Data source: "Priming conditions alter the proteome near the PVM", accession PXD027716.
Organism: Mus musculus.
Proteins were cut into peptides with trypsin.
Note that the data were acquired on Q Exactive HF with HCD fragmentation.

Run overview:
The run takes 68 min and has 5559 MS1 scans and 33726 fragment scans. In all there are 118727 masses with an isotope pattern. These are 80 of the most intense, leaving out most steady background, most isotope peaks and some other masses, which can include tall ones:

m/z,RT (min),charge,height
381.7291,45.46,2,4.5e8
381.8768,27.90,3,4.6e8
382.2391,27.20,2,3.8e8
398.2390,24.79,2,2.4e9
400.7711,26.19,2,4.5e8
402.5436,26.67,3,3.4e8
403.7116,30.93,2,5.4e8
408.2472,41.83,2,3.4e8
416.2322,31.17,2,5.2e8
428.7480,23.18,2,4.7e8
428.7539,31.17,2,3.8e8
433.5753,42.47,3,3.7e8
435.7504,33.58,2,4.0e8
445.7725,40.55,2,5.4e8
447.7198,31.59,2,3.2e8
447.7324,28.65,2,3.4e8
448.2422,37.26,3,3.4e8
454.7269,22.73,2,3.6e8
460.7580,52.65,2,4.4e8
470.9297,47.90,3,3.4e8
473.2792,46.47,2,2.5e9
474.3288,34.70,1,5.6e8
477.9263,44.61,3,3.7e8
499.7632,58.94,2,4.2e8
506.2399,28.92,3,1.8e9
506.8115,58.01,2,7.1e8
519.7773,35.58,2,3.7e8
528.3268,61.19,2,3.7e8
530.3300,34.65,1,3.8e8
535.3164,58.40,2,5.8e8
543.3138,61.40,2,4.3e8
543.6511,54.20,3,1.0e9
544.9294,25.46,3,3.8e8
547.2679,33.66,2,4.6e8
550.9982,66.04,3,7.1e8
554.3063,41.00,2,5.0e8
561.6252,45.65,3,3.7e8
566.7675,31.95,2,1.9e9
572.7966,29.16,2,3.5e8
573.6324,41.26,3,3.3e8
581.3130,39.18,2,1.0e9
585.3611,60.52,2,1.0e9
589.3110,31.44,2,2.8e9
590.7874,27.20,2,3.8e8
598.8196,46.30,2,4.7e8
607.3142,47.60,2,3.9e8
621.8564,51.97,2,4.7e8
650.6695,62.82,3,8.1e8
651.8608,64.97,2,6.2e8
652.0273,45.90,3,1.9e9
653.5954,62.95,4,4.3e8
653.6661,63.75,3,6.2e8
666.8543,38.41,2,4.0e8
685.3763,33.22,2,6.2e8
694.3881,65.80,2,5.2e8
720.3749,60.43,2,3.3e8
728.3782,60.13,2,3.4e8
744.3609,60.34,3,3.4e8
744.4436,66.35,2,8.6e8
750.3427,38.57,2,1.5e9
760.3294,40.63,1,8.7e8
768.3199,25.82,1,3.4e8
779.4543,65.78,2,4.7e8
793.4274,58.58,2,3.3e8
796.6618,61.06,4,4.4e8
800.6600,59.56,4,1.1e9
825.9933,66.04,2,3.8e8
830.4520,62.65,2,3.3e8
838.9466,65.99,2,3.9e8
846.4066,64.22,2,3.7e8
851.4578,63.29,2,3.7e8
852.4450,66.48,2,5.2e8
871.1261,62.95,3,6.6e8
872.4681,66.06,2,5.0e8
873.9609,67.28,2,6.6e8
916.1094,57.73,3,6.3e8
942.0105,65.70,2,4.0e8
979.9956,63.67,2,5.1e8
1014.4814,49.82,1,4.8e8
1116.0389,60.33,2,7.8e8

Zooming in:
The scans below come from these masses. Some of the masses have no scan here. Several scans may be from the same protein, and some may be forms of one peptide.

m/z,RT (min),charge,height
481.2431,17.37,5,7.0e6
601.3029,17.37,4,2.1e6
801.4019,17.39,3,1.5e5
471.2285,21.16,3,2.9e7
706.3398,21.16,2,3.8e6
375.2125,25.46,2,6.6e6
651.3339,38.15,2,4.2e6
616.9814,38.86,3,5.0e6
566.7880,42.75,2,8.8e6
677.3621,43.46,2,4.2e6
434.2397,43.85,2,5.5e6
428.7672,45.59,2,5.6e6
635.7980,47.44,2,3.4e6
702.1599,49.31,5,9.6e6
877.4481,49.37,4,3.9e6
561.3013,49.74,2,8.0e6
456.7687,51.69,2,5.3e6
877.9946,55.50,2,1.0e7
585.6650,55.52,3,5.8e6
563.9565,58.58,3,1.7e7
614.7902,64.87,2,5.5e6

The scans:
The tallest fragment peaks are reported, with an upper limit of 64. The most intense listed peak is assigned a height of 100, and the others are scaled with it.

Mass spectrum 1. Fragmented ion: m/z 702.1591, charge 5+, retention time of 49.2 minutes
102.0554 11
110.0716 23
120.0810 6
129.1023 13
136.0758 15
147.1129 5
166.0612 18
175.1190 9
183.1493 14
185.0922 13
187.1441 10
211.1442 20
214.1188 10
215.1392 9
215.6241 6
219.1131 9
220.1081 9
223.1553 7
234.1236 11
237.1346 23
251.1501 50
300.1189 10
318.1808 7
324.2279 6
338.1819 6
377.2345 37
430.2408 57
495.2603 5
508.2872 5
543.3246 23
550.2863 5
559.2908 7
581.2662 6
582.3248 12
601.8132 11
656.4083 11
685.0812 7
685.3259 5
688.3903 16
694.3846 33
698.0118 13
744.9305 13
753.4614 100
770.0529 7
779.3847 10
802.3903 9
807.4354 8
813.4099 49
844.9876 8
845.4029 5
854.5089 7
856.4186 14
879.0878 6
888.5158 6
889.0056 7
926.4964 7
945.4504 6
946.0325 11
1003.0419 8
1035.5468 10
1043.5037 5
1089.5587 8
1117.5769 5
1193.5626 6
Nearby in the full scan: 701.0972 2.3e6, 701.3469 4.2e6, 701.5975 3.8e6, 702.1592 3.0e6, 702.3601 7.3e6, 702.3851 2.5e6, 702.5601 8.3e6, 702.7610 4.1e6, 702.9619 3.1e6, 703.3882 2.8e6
Assignments: y1 (175.12), y4 (430.24), y4++ (215.62), y5 (543.32), y6 (656.41), y7 (753.46), y7++ (377.23), y8 (854.51), b2 (251.15), b3 (338.18), b5 (508.29), b11 (1117.58), b11++ (559.29), b21+++ (698.01), b23+++ (779.38), b11-H2O++ (550.29), a2 (223.16), internal-PL-CO (183.15), internal-SP (185.09), internal-PL (211.14), internal-PLL (324.23), immonium E (102.06), immonium H (110.07), immonium F (120.08)
Match: LHSAVLGQSHSPPVAADHTEGPFSETTPLLPGTR
Estimated confidence: 0.90
Source protein: V-type proton ATPase subunit a (Tcirg1, Q9JHF5)

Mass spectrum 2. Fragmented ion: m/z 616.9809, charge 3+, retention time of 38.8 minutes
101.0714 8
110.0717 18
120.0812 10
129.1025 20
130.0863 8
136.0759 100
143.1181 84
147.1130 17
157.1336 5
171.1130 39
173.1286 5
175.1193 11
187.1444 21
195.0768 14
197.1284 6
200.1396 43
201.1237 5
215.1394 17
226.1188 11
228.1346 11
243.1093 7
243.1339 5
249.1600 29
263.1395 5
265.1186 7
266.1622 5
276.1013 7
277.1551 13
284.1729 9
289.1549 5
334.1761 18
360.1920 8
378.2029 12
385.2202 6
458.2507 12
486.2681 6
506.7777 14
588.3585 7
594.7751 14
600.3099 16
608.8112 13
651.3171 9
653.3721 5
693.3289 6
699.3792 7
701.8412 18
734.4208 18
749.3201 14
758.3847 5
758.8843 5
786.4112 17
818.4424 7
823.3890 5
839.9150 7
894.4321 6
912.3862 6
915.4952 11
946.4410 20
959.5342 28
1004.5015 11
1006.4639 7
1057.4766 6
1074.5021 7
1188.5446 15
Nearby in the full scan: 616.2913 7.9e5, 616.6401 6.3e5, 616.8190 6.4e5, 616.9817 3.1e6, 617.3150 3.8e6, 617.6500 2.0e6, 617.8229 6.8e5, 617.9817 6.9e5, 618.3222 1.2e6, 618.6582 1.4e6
Assignments: y1 (147.11), y2 (284.17), y3 (385.22), y4 (486.27), y5 (600.31), y6 (699.38), y7 (786.41), y8 (946.44), y9 (1074.50), y10 (1188.54), y10++ (594.78), y11++ (651.32), y12++ (701.84), y13++ (758.38), y14++ (839.92), b2 (171.11), b3 (334.18), y1-H2O (129.10), y1-NH3 (130.09), y2-H2O (266.16), y9-NH3 (1057.48), y12-NH3++ (693.33), a2 (143.12), internal-LT-CO (187.14), internal-LT-H2O (197.13), internal-LN-CO (200.14), internal-LT (215.14), internal-LN (228.13), internal-NQ (243.11), internal-YL-CO (249.16), internal-VY (263.14), internal-YL (277.16), internal-YLT-H2O (360.19), internal-YLT (378.20), immonium Q (101.07), immonium H (110.07), immonium Y (136.08), y13++ 13C (758.88)
Match: AVYLTLNQC[+57.0215]SVNTTHK
Estimated confidence: 0.99
Source protein: V-type proton ATPase subunit a (Tcirg1, Q9JHF5)

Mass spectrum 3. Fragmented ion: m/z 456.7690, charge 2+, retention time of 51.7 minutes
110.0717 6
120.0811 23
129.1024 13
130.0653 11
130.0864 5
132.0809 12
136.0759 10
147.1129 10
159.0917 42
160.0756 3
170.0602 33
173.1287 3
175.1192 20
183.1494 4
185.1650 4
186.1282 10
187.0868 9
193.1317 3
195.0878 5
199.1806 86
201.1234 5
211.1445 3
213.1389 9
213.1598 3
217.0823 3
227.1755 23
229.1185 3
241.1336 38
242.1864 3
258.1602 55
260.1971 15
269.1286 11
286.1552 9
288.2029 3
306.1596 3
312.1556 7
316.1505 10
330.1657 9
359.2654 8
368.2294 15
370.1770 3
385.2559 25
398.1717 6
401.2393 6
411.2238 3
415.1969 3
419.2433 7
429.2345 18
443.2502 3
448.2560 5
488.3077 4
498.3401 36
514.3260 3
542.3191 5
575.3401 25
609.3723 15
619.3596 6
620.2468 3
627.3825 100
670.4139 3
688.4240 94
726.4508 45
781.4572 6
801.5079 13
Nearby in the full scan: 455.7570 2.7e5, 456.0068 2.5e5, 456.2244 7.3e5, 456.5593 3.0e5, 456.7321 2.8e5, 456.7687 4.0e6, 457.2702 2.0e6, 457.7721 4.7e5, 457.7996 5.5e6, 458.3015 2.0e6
Assignments: y1 (175.12), y2 (288.20), y3 (385.26), y4 (498.34), y5 (627.38), y6 (726.45), b2 (286.16), b3 (415.20), y3-NH3 (368.23), y5-H2O (609.37), a2 (258.16), p-NH3++ (448.26), immonium W (159.09)
Match: WVELPIR
Estimated confidence: 0.99
Source protein: Interferon-induced helicase C domain-containing protein 1 (Ifih1, Q8R5F7)

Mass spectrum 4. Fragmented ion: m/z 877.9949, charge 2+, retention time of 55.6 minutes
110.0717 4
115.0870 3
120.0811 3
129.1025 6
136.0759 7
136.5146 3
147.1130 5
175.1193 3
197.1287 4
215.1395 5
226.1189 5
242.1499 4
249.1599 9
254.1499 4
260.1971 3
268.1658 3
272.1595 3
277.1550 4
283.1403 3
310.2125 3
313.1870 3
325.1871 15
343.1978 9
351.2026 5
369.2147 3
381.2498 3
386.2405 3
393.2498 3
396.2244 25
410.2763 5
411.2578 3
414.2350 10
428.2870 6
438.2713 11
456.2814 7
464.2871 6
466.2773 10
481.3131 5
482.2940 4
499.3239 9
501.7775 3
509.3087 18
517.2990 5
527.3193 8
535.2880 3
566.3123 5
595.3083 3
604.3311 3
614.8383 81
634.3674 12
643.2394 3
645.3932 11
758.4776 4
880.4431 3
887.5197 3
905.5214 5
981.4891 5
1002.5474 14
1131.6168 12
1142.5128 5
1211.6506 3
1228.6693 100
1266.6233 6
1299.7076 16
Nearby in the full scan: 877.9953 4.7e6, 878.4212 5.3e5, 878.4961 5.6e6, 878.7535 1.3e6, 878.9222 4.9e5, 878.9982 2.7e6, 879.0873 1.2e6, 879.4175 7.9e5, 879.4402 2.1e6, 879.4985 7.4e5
Assignments: y1 (175.12), y4 (466.28), y6 (634.37), y9 (905.52), y11 (1131.62), y11++ (566.31), y12 (1228.67), y12++ (614.84), y13 (1299.71), b3 (242.15), b4 (343.20), b5 (456.28), b6 (527.32), y12-NH3 (1211.65), b4-H2O (325.19), b5-H2O (438.27), b6-H2O (509.31), a5 (428.29), a6 (499.32), internal-LT-H2O (197.13), internal-LT (215.14), internal-GLT-H2O (254.15), internal-GLT (272.16), internal-GTLP (369.21), internal-PPEGTL (595.31)
Match: AGLTLAPPEGTLPAPPPR
Estimated confidence: 0.99
Source protein: V-type proton ATPase subunit a (Tcirg1, Q9JHF5)
Probable co-eluting peptide: VLHYGDLDDNPQGEVTFESLQEK [z=3] - y1 (147.11), y4 (517.30), y5 (604.33), y7 (880.44), y8 (981.49), b10 (1142.51), y11 (1266.62)

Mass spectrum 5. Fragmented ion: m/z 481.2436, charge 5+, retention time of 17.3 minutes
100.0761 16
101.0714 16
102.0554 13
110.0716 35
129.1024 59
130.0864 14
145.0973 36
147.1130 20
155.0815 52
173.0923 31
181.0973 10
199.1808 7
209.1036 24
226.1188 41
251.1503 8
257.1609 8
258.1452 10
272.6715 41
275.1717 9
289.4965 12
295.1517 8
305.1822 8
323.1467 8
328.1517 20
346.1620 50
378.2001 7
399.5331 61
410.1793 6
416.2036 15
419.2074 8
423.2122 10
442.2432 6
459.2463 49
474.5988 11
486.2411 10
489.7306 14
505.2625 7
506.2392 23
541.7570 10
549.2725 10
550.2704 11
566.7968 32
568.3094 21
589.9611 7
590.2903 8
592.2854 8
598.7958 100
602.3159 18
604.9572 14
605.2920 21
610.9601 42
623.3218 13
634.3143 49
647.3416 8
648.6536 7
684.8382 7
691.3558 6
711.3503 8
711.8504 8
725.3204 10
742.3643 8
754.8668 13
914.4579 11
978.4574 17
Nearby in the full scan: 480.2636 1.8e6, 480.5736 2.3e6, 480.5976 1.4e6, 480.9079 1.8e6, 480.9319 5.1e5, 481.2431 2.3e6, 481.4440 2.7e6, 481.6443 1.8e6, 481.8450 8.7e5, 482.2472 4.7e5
Assignments: y1 (147.11), y2 (275.17), y4 (505.26), y8 (978.46), y8++ (489.73), y12++ (711.35), y13++ (754.87), y14+++ (549.27), y17+++ (610.96), y18+++ (648.65), b2 (209.10), b3 (346.16), b4 (459.25), y1-H2O (129.10), y1-NH3 (130.09), y2-H2O (257.16), y2-NH3 (258.15), y8-CH4SO (914.46), b3-H2O (328.15), b12-H2O++ (590.29), internal-GAGH (323.15), immonium Q (101.07), immonium E (102.06), immonium H (110.07), y12++ 13C (711.85)
Match: AHHLIGAGHSSEVKPM[+15.9949]TQTEQK
Estimated confidence: 0.99
Source protein: Interferon-induced helicase C domain-containing protein 1 (Ifih1, Q8R5F7)

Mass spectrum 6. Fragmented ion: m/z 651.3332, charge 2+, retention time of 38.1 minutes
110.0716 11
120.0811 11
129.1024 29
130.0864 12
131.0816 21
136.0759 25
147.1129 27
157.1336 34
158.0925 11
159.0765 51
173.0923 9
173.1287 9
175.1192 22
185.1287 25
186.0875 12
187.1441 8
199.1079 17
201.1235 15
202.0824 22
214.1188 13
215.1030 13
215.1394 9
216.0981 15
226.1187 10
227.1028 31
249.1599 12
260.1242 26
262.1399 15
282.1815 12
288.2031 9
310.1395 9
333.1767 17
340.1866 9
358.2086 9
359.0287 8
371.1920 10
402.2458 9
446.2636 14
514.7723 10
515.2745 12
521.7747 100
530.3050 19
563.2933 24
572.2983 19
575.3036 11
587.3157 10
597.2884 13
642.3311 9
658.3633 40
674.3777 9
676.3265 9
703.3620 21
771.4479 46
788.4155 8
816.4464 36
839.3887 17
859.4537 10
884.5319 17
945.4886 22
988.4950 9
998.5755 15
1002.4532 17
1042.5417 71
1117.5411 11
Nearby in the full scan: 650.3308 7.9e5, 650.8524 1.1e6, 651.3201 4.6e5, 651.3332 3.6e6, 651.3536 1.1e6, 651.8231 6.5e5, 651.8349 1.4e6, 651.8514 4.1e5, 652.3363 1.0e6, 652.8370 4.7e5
Assignments: y1 (147.11), y2 (262.14), y3 (333.18), y4 (446.26), y5 (575.30), y6 (703.36), y7 (816.45), y8 (945.49), y9 (1042.54), y9++ (521.77), y10++ (572.30), b2 (159.08), b3 (260.12), y1-H2O (129.10), y1-NH3 (130.09), y10-H2O++ (563.29), a2 (131.08), p-H2O++ (642.33), internal-IA-CO (157.13), internal-AT (173.09), internal-IA (185.13), internal-TP (199.11), internal-PE (227.10), internal-PEI (340.19), internal-EIQ (371.19), internal-PEIQE (597.29)
Match: SATPEIQEIADK
Estimated confidence: 0.99
Source protein: Cystatin domain containing 4 (Cstdc4, B2RV77)

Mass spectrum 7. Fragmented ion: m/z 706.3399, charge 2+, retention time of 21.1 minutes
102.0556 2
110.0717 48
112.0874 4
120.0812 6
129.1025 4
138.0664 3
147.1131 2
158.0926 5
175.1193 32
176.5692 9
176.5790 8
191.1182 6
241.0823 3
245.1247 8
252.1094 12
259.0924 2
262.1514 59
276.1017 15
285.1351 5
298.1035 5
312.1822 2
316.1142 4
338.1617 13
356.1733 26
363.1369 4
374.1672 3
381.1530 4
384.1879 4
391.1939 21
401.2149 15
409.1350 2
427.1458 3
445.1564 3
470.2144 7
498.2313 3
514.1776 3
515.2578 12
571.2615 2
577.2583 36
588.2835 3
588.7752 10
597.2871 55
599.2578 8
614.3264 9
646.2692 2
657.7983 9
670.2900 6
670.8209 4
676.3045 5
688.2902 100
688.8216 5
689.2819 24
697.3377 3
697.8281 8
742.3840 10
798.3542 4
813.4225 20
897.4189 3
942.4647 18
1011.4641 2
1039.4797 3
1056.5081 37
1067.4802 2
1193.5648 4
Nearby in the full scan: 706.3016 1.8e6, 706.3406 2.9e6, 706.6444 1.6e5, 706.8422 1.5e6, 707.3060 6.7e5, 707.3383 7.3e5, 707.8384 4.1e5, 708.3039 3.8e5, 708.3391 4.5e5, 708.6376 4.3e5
Assignments: y1 (175.12), y3 (401.21), y4 (515.26), y5 (614.33), y6 (742.38), y7 (813.42), y8 (942.46), y9 (1056.51), y10 (1193.56), y10++ (597.29), y11++ (670.82), b3 (356.17), b4 (470.21), b5 (599.26), b6 (670.29), b7 (798.35), b8 (897.42), b9 (1011.46), y1-NH3 (158.09), y3-NH3 (384.19), y4-NH3 (498.23), y9-NH3 (1039.48), y10-H2O++ (588.28), y10-NH3++ (588.78), b3-H2O (338.16), a2 (191.12), a5 (571.26), p-H2O++ (697.34), p-NH3++ (697.83), internal-HN (252.11), internal-FH (285.14), internal-HNE (381.15), immonium E (102.06), immonium H (110.07), immonium R-NH3 (112.09), immonium F (120.08)
Match: AFHNEAQVNPER
Estimated confidence: 0.99
Source protein: T-complex protein 1 subunit alpha (Tcp1, P11983)

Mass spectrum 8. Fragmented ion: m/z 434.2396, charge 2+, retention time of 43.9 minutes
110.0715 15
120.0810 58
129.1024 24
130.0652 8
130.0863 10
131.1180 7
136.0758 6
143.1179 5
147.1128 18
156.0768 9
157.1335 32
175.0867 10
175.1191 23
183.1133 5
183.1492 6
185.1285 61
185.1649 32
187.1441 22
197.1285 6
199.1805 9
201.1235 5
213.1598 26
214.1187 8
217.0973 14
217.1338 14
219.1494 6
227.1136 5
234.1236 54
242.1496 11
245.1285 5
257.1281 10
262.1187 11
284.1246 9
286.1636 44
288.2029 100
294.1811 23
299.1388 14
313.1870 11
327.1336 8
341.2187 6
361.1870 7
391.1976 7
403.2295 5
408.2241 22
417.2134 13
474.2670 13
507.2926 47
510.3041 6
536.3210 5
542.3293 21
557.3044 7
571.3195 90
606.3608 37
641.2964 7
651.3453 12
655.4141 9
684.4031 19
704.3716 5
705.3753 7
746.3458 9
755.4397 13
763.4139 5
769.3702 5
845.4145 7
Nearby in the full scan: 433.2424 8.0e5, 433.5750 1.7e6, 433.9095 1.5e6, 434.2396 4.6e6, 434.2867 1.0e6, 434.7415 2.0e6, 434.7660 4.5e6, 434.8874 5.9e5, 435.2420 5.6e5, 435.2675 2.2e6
Assignments: y1 (147.11), y2 (294.18), y3 (408.22), y4 (507.29), y5 (606.36), b2 (262.12), b3 (361.19), y1-H2O (129.10), y1-NH3 (130.09), y3-NH3 (391.20), a2 (234.12), internal-VVN (313.19), immonium F (120.08)
Match: NFVVNFK
Estimated confidence: 0.99
Source protein: Interferon-induced helicase C domain-containing protein 1 (Ifih1, Q8R5F7)
Probable co-eluting peptide: LALPADIR [z=2] - y1 (175.12), b2 (185.13), y2 (288.20), y3 (403.23), y4 (474.27), y5 (571.32), y6 (684.40), y7 (755.44)

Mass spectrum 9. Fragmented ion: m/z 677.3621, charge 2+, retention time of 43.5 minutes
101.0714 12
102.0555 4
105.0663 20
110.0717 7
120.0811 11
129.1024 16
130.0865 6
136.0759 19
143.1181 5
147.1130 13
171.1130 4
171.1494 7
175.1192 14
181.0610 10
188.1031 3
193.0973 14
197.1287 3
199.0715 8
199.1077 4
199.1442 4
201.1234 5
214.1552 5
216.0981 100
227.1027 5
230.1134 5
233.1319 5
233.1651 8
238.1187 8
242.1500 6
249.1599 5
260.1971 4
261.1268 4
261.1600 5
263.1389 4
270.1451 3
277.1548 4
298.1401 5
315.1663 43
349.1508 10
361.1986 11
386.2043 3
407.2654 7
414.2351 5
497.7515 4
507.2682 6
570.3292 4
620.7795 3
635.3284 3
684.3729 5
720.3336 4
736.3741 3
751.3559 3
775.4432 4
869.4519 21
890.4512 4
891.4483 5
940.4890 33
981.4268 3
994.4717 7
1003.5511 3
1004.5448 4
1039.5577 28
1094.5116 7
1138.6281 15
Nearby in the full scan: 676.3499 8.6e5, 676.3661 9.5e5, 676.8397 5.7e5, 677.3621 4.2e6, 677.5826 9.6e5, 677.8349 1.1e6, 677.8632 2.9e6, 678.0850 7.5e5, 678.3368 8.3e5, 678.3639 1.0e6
Assignments: y1 (147.11), y2 (260.20), y3 (407.27), y4 (570.33), y5 (684.37), y7 (869.45), y8 (940.49), y9 (1039.56), y10 (1138.63), b2 (216.10), b3 (315.17), b4 (414.24), y1-H2O (129.10), y1-NH3 (130.09), b2-NH3 (199.07), b3-NH3 (298.14), a2 (188.10), internal-VA-CO (143.12), internal-VA (171.11), internal-VV-CO (171.15), internal-VV (199.14), internal-FI-CO (233.17), internal-FI (261.16), immonium Q (101.07), immonium F (120.08), immonium Y (136.08)
Match: SQVVAGQNYFIK
Estimated confidence: 0.99
Source protein: Cystatin domain containing 4 (Cstdc4, B2RV77)

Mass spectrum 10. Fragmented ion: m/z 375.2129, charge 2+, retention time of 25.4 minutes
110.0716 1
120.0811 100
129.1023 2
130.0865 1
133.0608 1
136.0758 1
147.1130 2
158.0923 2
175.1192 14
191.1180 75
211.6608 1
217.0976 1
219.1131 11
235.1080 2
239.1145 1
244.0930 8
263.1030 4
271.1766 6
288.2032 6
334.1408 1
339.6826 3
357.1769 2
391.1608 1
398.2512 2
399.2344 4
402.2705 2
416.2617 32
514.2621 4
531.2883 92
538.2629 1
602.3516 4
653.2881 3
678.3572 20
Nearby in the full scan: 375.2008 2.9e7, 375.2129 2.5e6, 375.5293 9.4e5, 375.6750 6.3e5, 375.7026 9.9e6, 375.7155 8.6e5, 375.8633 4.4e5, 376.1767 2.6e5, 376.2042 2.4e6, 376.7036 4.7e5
Assignments: y1 (147.11), y4 (402.27), y6 (602.35), b2 (219.11), y1-H2O (129.10), y1-NH3 (130.09), a2 (191.12), internal-AEVG (357.18), immonium F (120.08)
Match: FAEVGVK
Estimated confidence: 0.95
Source protein: Interferon-induced helicase C domain-containing protein 1 (Ifih1, Q8R5F7)

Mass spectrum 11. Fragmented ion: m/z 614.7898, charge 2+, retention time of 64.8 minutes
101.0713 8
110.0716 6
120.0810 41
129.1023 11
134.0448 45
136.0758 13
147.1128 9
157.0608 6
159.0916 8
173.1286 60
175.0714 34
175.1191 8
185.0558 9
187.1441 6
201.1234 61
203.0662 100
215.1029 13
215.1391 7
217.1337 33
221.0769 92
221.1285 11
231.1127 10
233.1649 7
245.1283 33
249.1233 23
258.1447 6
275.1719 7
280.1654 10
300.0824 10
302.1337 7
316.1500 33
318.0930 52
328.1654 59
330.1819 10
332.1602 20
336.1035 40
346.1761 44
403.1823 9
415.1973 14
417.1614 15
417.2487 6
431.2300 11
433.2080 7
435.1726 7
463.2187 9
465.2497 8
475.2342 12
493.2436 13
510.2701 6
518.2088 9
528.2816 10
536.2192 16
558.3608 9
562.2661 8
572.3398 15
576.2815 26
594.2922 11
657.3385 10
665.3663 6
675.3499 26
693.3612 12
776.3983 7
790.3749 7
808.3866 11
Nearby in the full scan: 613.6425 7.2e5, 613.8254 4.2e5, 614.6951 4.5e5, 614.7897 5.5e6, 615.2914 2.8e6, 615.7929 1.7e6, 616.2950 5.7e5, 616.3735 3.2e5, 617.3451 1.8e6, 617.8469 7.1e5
Assignments: y1 (134.04), y2 (221.08), y3 (336.10), y4 (435.17), y5 (536.22), b2 (201.12), b6 (693.36), y2-H2O (203.07), y3-H2O (318.09), y4-H2O (417.16), y5-H2O (518.21), b3-H2O (280.17), b5-H2O (528.28), b6-H2O (675.35), b7-H2O (776.40), a2 (173.13), a6 (665.37), internal-VD (215.10), internal-PF-CO (217.13), internal-FT-CO (221.13), internal-FT-H2O (231.11), internal-PF (245.13), internal-FT (249.12), internal-VDS (302.13), internal-TVD (316.15), internal-PFT-H2O (328.17), internal-SPF (332.16), internal-PFT (346.18), internal-TVDS (403.18), internal-SPFT (433.21), internal-FTVD (463.22), internal-PFTF (493.24), internal-PFTFT (594.29), immonium F (120.08)
Match: LSPFTFTVDSD
Estimated confidence: 0.99
Source protein: V-type proton ATPase subunit a (Tcirg1, Q9JHF5)

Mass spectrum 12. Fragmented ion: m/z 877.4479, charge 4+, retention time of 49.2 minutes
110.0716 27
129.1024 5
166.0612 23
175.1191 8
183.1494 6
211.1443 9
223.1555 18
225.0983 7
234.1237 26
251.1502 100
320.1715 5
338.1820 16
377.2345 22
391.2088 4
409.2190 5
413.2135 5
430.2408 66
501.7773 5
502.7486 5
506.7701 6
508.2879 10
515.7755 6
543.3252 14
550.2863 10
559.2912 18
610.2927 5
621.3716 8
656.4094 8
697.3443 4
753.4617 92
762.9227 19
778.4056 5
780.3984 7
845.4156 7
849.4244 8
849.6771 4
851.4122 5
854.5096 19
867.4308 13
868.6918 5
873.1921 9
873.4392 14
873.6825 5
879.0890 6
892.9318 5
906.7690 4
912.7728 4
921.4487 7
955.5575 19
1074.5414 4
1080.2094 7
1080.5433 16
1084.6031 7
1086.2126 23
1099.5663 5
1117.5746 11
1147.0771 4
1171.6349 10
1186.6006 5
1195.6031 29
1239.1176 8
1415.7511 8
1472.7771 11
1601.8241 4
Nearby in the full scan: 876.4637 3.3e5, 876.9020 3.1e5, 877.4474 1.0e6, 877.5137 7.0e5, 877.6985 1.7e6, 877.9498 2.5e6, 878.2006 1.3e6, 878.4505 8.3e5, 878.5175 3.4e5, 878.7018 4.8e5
The same neutral mass as scan 1, in a different charge state and at about the same time. The peaks in common include scan 1's b11++, y1, y4, y5, y6, y7, y7++ and y8.
Assignments: y1 (175.12), y4 (430.24), y5 (543.33), y6 (656.41), y7 (753.46), y7++ (377.23), y8 (854.51), y9 (955.56), y10 (1084.60), y11 (1171.63), y13 (1415.75), y14 (1472.78), y15 (1601.82), y22++ (1147.08), y23++ (1195.60), y24++ (1239.12), y32+++ (1086.21), b2 (251.15), b3 (338.18), b4 (409.22), b5 (508.29), b6 (621.37), b10++ (515.78), b11 (1117.57), b11++ (559.29), b25+++ (851.41), y4-NH3 (413.21), y23-H2O++ (1186.60), b3-H2O (320.17), b4-H2O (391.21), b10-H2O++ (506.77), b11-H2O (1099.57), b11-H2O++ (550.29), a2 (223.16), p-NH3++++ (873.19), internal-PL-CO (183.15), internal-PL (211.14), internal-HS (225.10), immonium H (110.07), p-NH3++++ 13C (873.44), p-NH3++++ 13C2 (873.68)
Match: LHSAVLGQSHSPPVAADHTEGPFSETTPLLPGTR
Estimated confidence: 0.99
Source protein: V-type proton ATPase subunit a (Tcirg1, Q9JHF5)

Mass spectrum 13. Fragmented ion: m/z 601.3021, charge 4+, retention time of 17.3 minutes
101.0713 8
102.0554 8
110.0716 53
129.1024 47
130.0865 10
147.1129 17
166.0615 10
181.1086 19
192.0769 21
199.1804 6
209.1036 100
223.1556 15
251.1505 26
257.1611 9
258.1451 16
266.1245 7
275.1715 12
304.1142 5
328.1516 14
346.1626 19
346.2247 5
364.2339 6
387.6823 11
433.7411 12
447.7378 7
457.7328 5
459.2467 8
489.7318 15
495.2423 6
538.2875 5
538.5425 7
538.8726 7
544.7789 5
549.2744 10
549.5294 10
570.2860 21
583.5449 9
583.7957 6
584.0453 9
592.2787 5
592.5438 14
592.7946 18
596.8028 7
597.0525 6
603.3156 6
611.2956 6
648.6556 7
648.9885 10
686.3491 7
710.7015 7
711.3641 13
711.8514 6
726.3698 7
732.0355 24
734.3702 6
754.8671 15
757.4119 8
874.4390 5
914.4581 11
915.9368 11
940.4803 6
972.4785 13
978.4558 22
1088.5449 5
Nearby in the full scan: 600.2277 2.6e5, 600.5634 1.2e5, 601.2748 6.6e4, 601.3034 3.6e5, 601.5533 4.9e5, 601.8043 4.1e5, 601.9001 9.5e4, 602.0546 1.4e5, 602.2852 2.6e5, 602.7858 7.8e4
Same neutral mass as scan 5, at another charge and at about the same time. Recurring here: scan 5's b3, b4, y1, y2, y8, y8++, y13++ and y18+++.
Assignments: y1 (147.11), y2 (275.17), y6 (734.37), y8 (978.46), y8++ (489.73), y10++ (603.32), y13++ (754.87), y17++ (915.94), y18++ (972.48), y18+++ (648.66), y19+++ (686.35), y20+++ (732.04), y21++++ (583.54), b2 (209.10), b3 (346.16), b4 (459.25), b8 (757.41), b9++ (447.74), y1-H2O (129.10), y1-NH3 (130.09), y2-H2O (257.16), y2-NH3 (258.15), y8-CH4SO (914.46), y8-CH4SO++ (457.73), y9-H2O (1088.54), y9-H2O++ (544.78), y18-CH4SO++ (940.48), b3-H2O (328.15), a2 (181.11), p-H2O++++ (596.80), p-NH3++++ (597.05), internal-HL-CO (223.16), internal-HL (251.15), internal-AGH (266.12), internal-SSE (304.11), internal-HLI (364.23), immonium Q (101.07), immonium E (102.06), immonium H (110.07), y21++++ 13C (583.80), y21++++ 13C2 (584.05), y18+++ 13C (648.99)
Match: AHHLIGAGHSSEVKPM[+15.9949]TQTEQK
Estimated confidence: 0.99
Source protein: Interferon-induced helicase C domain-containing protein 1 (Ifih1, Q8R5F7)

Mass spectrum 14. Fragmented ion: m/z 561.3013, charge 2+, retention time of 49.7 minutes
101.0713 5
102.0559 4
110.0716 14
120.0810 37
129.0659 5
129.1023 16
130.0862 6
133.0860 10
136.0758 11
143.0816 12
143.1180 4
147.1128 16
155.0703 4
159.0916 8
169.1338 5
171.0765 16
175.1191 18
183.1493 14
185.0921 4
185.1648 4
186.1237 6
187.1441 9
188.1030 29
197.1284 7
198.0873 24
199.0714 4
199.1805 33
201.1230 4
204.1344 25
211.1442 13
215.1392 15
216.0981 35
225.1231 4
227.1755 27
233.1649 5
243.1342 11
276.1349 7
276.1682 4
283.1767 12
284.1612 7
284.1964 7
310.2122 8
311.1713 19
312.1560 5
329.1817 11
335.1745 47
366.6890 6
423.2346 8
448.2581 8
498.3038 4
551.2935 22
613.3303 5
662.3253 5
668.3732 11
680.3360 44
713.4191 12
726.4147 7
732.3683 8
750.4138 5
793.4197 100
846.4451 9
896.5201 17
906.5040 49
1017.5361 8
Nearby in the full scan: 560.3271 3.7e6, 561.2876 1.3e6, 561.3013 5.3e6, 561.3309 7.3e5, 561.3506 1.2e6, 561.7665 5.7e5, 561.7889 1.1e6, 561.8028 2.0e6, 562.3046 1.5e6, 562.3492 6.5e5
Assignments: y1 (175.12), y2 (276.17), y3 (423.23), y4 (551.29), y5 (680.34), y6 (793.42), y7 (906.50), b2 (216.10), b3 (329.18), y5-H2O (662.33), b2-H2O (198.09), b2-NH3 (199.07), b3-H2O (311.17), b3-NH3 (312.16), a2 (188.10), internal-TI-CO (187.14), internal-TI-H2O (197.13), internal-TI (215.14), internal-LE-H2O (225.12), internal-LE (243.13), internal-QF (276.13), immonium Q (101.07), immonium E (102.06), immonium F (120.08)
Match: NTILEQFTR
Estimated confidence: 0.99
Source protein: Interferon-induced helicase C domain-containing protein 1 (Ifih1, Q8R5F7)
Probable co-eluting peptide: ILGLLDTHLK [z=2] - y1 (147.11), b2 (227.18), b3 (284.20), y4 (498.30), y5 (613.33), y6 (726.41), y8 (896.52)

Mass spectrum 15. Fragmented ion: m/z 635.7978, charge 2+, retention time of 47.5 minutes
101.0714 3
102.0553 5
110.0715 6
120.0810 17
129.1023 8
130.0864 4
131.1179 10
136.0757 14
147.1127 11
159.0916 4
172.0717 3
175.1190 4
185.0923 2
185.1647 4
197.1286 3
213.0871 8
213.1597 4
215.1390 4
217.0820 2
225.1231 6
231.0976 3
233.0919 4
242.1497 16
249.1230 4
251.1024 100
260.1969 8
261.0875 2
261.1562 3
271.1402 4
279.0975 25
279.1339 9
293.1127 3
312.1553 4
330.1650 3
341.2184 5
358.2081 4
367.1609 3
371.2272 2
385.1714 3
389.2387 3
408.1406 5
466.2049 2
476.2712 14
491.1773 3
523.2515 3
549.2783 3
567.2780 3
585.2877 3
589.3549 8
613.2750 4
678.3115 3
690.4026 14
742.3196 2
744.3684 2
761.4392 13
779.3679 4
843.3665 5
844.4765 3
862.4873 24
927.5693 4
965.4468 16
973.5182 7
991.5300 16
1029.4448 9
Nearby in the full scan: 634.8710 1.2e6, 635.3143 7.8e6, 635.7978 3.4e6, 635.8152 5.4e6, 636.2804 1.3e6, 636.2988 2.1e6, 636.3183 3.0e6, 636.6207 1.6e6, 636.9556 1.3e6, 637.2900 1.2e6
Assignments: y1 (175.12), y4 (466.20), y5 (613.28), y6 (742.32), y7 (843.37), y8 (1029.44), b2 (242.15), y5-CH4SO (549.28), y7-CH4SO (779.37), y8-CH4SO (965.45), b2-NH3 (225.12), immonium Q (101.07), immonium E (102.06), immonium F (120.08), immonium W (159.09)
Match: LQWTEFSGM[+15.9949]R
Estimated confidence: 0.90
Source protein: Inactive ubiquitin thioesterase OTULINL (Otulinl, Q3TVP5)
Probable co-eluting peptide: DYETATLSEIK [z=2] - y1 (147.11), y2 (260.20), b2 (279.10), y3 (389.24), b3 (408.14), y4 (476.27), y5 (589.35), y6 (690.40), y7 (761.44), y8 (862.49), y9 (991.53)

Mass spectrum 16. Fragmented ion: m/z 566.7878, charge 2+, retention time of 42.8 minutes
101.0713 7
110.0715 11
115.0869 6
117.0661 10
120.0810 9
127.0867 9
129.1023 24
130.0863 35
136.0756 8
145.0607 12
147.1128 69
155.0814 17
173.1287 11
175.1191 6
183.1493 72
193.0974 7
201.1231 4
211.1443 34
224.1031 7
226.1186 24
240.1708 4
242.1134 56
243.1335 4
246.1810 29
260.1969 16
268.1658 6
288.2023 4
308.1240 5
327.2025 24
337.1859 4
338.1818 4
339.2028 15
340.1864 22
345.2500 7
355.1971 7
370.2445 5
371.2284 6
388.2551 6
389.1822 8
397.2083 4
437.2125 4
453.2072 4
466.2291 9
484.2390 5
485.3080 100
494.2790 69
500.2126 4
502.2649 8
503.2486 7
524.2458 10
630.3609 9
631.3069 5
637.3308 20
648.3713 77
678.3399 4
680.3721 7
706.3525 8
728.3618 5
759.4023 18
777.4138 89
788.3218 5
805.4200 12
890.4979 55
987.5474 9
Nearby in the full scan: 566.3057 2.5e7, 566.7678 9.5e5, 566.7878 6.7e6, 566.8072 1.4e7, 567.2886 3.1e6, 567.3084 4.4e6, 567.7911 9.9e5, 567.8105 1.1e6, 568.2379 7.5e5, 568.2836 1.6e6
Assignments: y1 (147.11), y2 (246.18), y3 (345.25), b2 (201.12), b3 (338.18), b4 (453.21), b5 (524.25), b6 (637.33), b7 (788.32), y1-H2O (129.10), y1-NH3 (130.09), a2 (173.13), immonium H (110.07)
Match: SLHDALC[+47.9847]VVK
Estimated confidence: 0.90
Source protein: T-complex protein 1 subunit alpha (Tcp1, P11983)

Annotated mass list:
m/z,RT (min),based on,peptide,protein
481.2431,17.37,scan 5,AHHLIGAGHSSEVKPM[+15.9949]TQTEQK,Ifih1
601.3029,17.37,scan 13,AHHLIGAGHSSEVKPM[+15.9949]TQTEQK,Ifih1
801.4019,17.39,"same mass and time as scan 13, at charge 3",AHHLIGAGHSSEVKPM[+15.9949]TQTEQK,Ifih1
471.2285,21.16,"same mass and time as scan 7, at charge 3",AFHNEAQVNPER,Tcp1
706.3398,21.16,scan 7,AFHNEAQVNPER,Tcp1
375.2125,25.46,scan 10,FAEVGVK,Ifih1
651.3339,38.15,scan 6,SATPEIQEIADK,Cstdc4
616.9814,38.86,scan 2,AVYLTLNQC[+57.0215]SVNTTHK,Tcirg1
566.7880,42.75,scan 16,SLHDALC[+47.9847]VVK,Tcp1
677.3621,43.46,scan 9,SQVVAGQNYFIK,Cstdc4
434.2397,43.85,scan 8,NFVVNFK,Ifih1
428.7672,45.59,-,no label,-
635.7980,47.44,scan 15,LQWTEFSGM[+15.9949]R,Otulinl
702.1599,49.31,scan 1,LHSAVLGQSHSPPVAADHTEGPFSETTPLLPGTR,Tcirg1
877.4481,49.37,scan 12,LHSAVLGQSHSPPVAADHTEGPFSETTPLLPGTR,Tcirg1
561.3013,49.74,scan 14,NTILEQFTR,Ifih1
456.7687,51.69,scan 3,WVELPIR,Ifih1
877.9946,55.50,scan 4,AGLTLAPPEGTLPAPPPR,Tcirg1
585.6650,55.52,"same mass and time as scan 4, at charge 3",AGLTLAPPEGTLPAPPPR,Tcirg1
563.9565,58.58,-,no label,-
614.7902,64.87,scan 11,LSPFTFTVDSD,Tcirg1

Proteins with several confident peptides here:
- Scans 1, 2, 4, 11 and 12: 4 peptides of V-type proton ATPase subunit a (Tcirg1, Q9JHF5). These scans cover residues 75-92, 127-160, 302-317 and 824-834 of its 834 residues.
- Scans 3, 5, 8, 10, 13 and 14: 5 peptides of Interferon-induced helicase C domain-containing protein 1 (Ifih1, Q8R5F7). These scans cover residues 706-714, 744-772, 986-992 and 1003-1009 of its 1025 residues.
- Scans 6 and 9: 2 peptides of Cystatin domain containing 4 (Cstdc4, B2RV77). These scans cover residues 11-22 and 45-56 of its 97 residues.
- Scans 7 and 16: 2 peptides of T-complex protein 1 subunit alpha (Tcp1, P11983). These scans cover residues 391-400 and 469-480 of its 556 residues.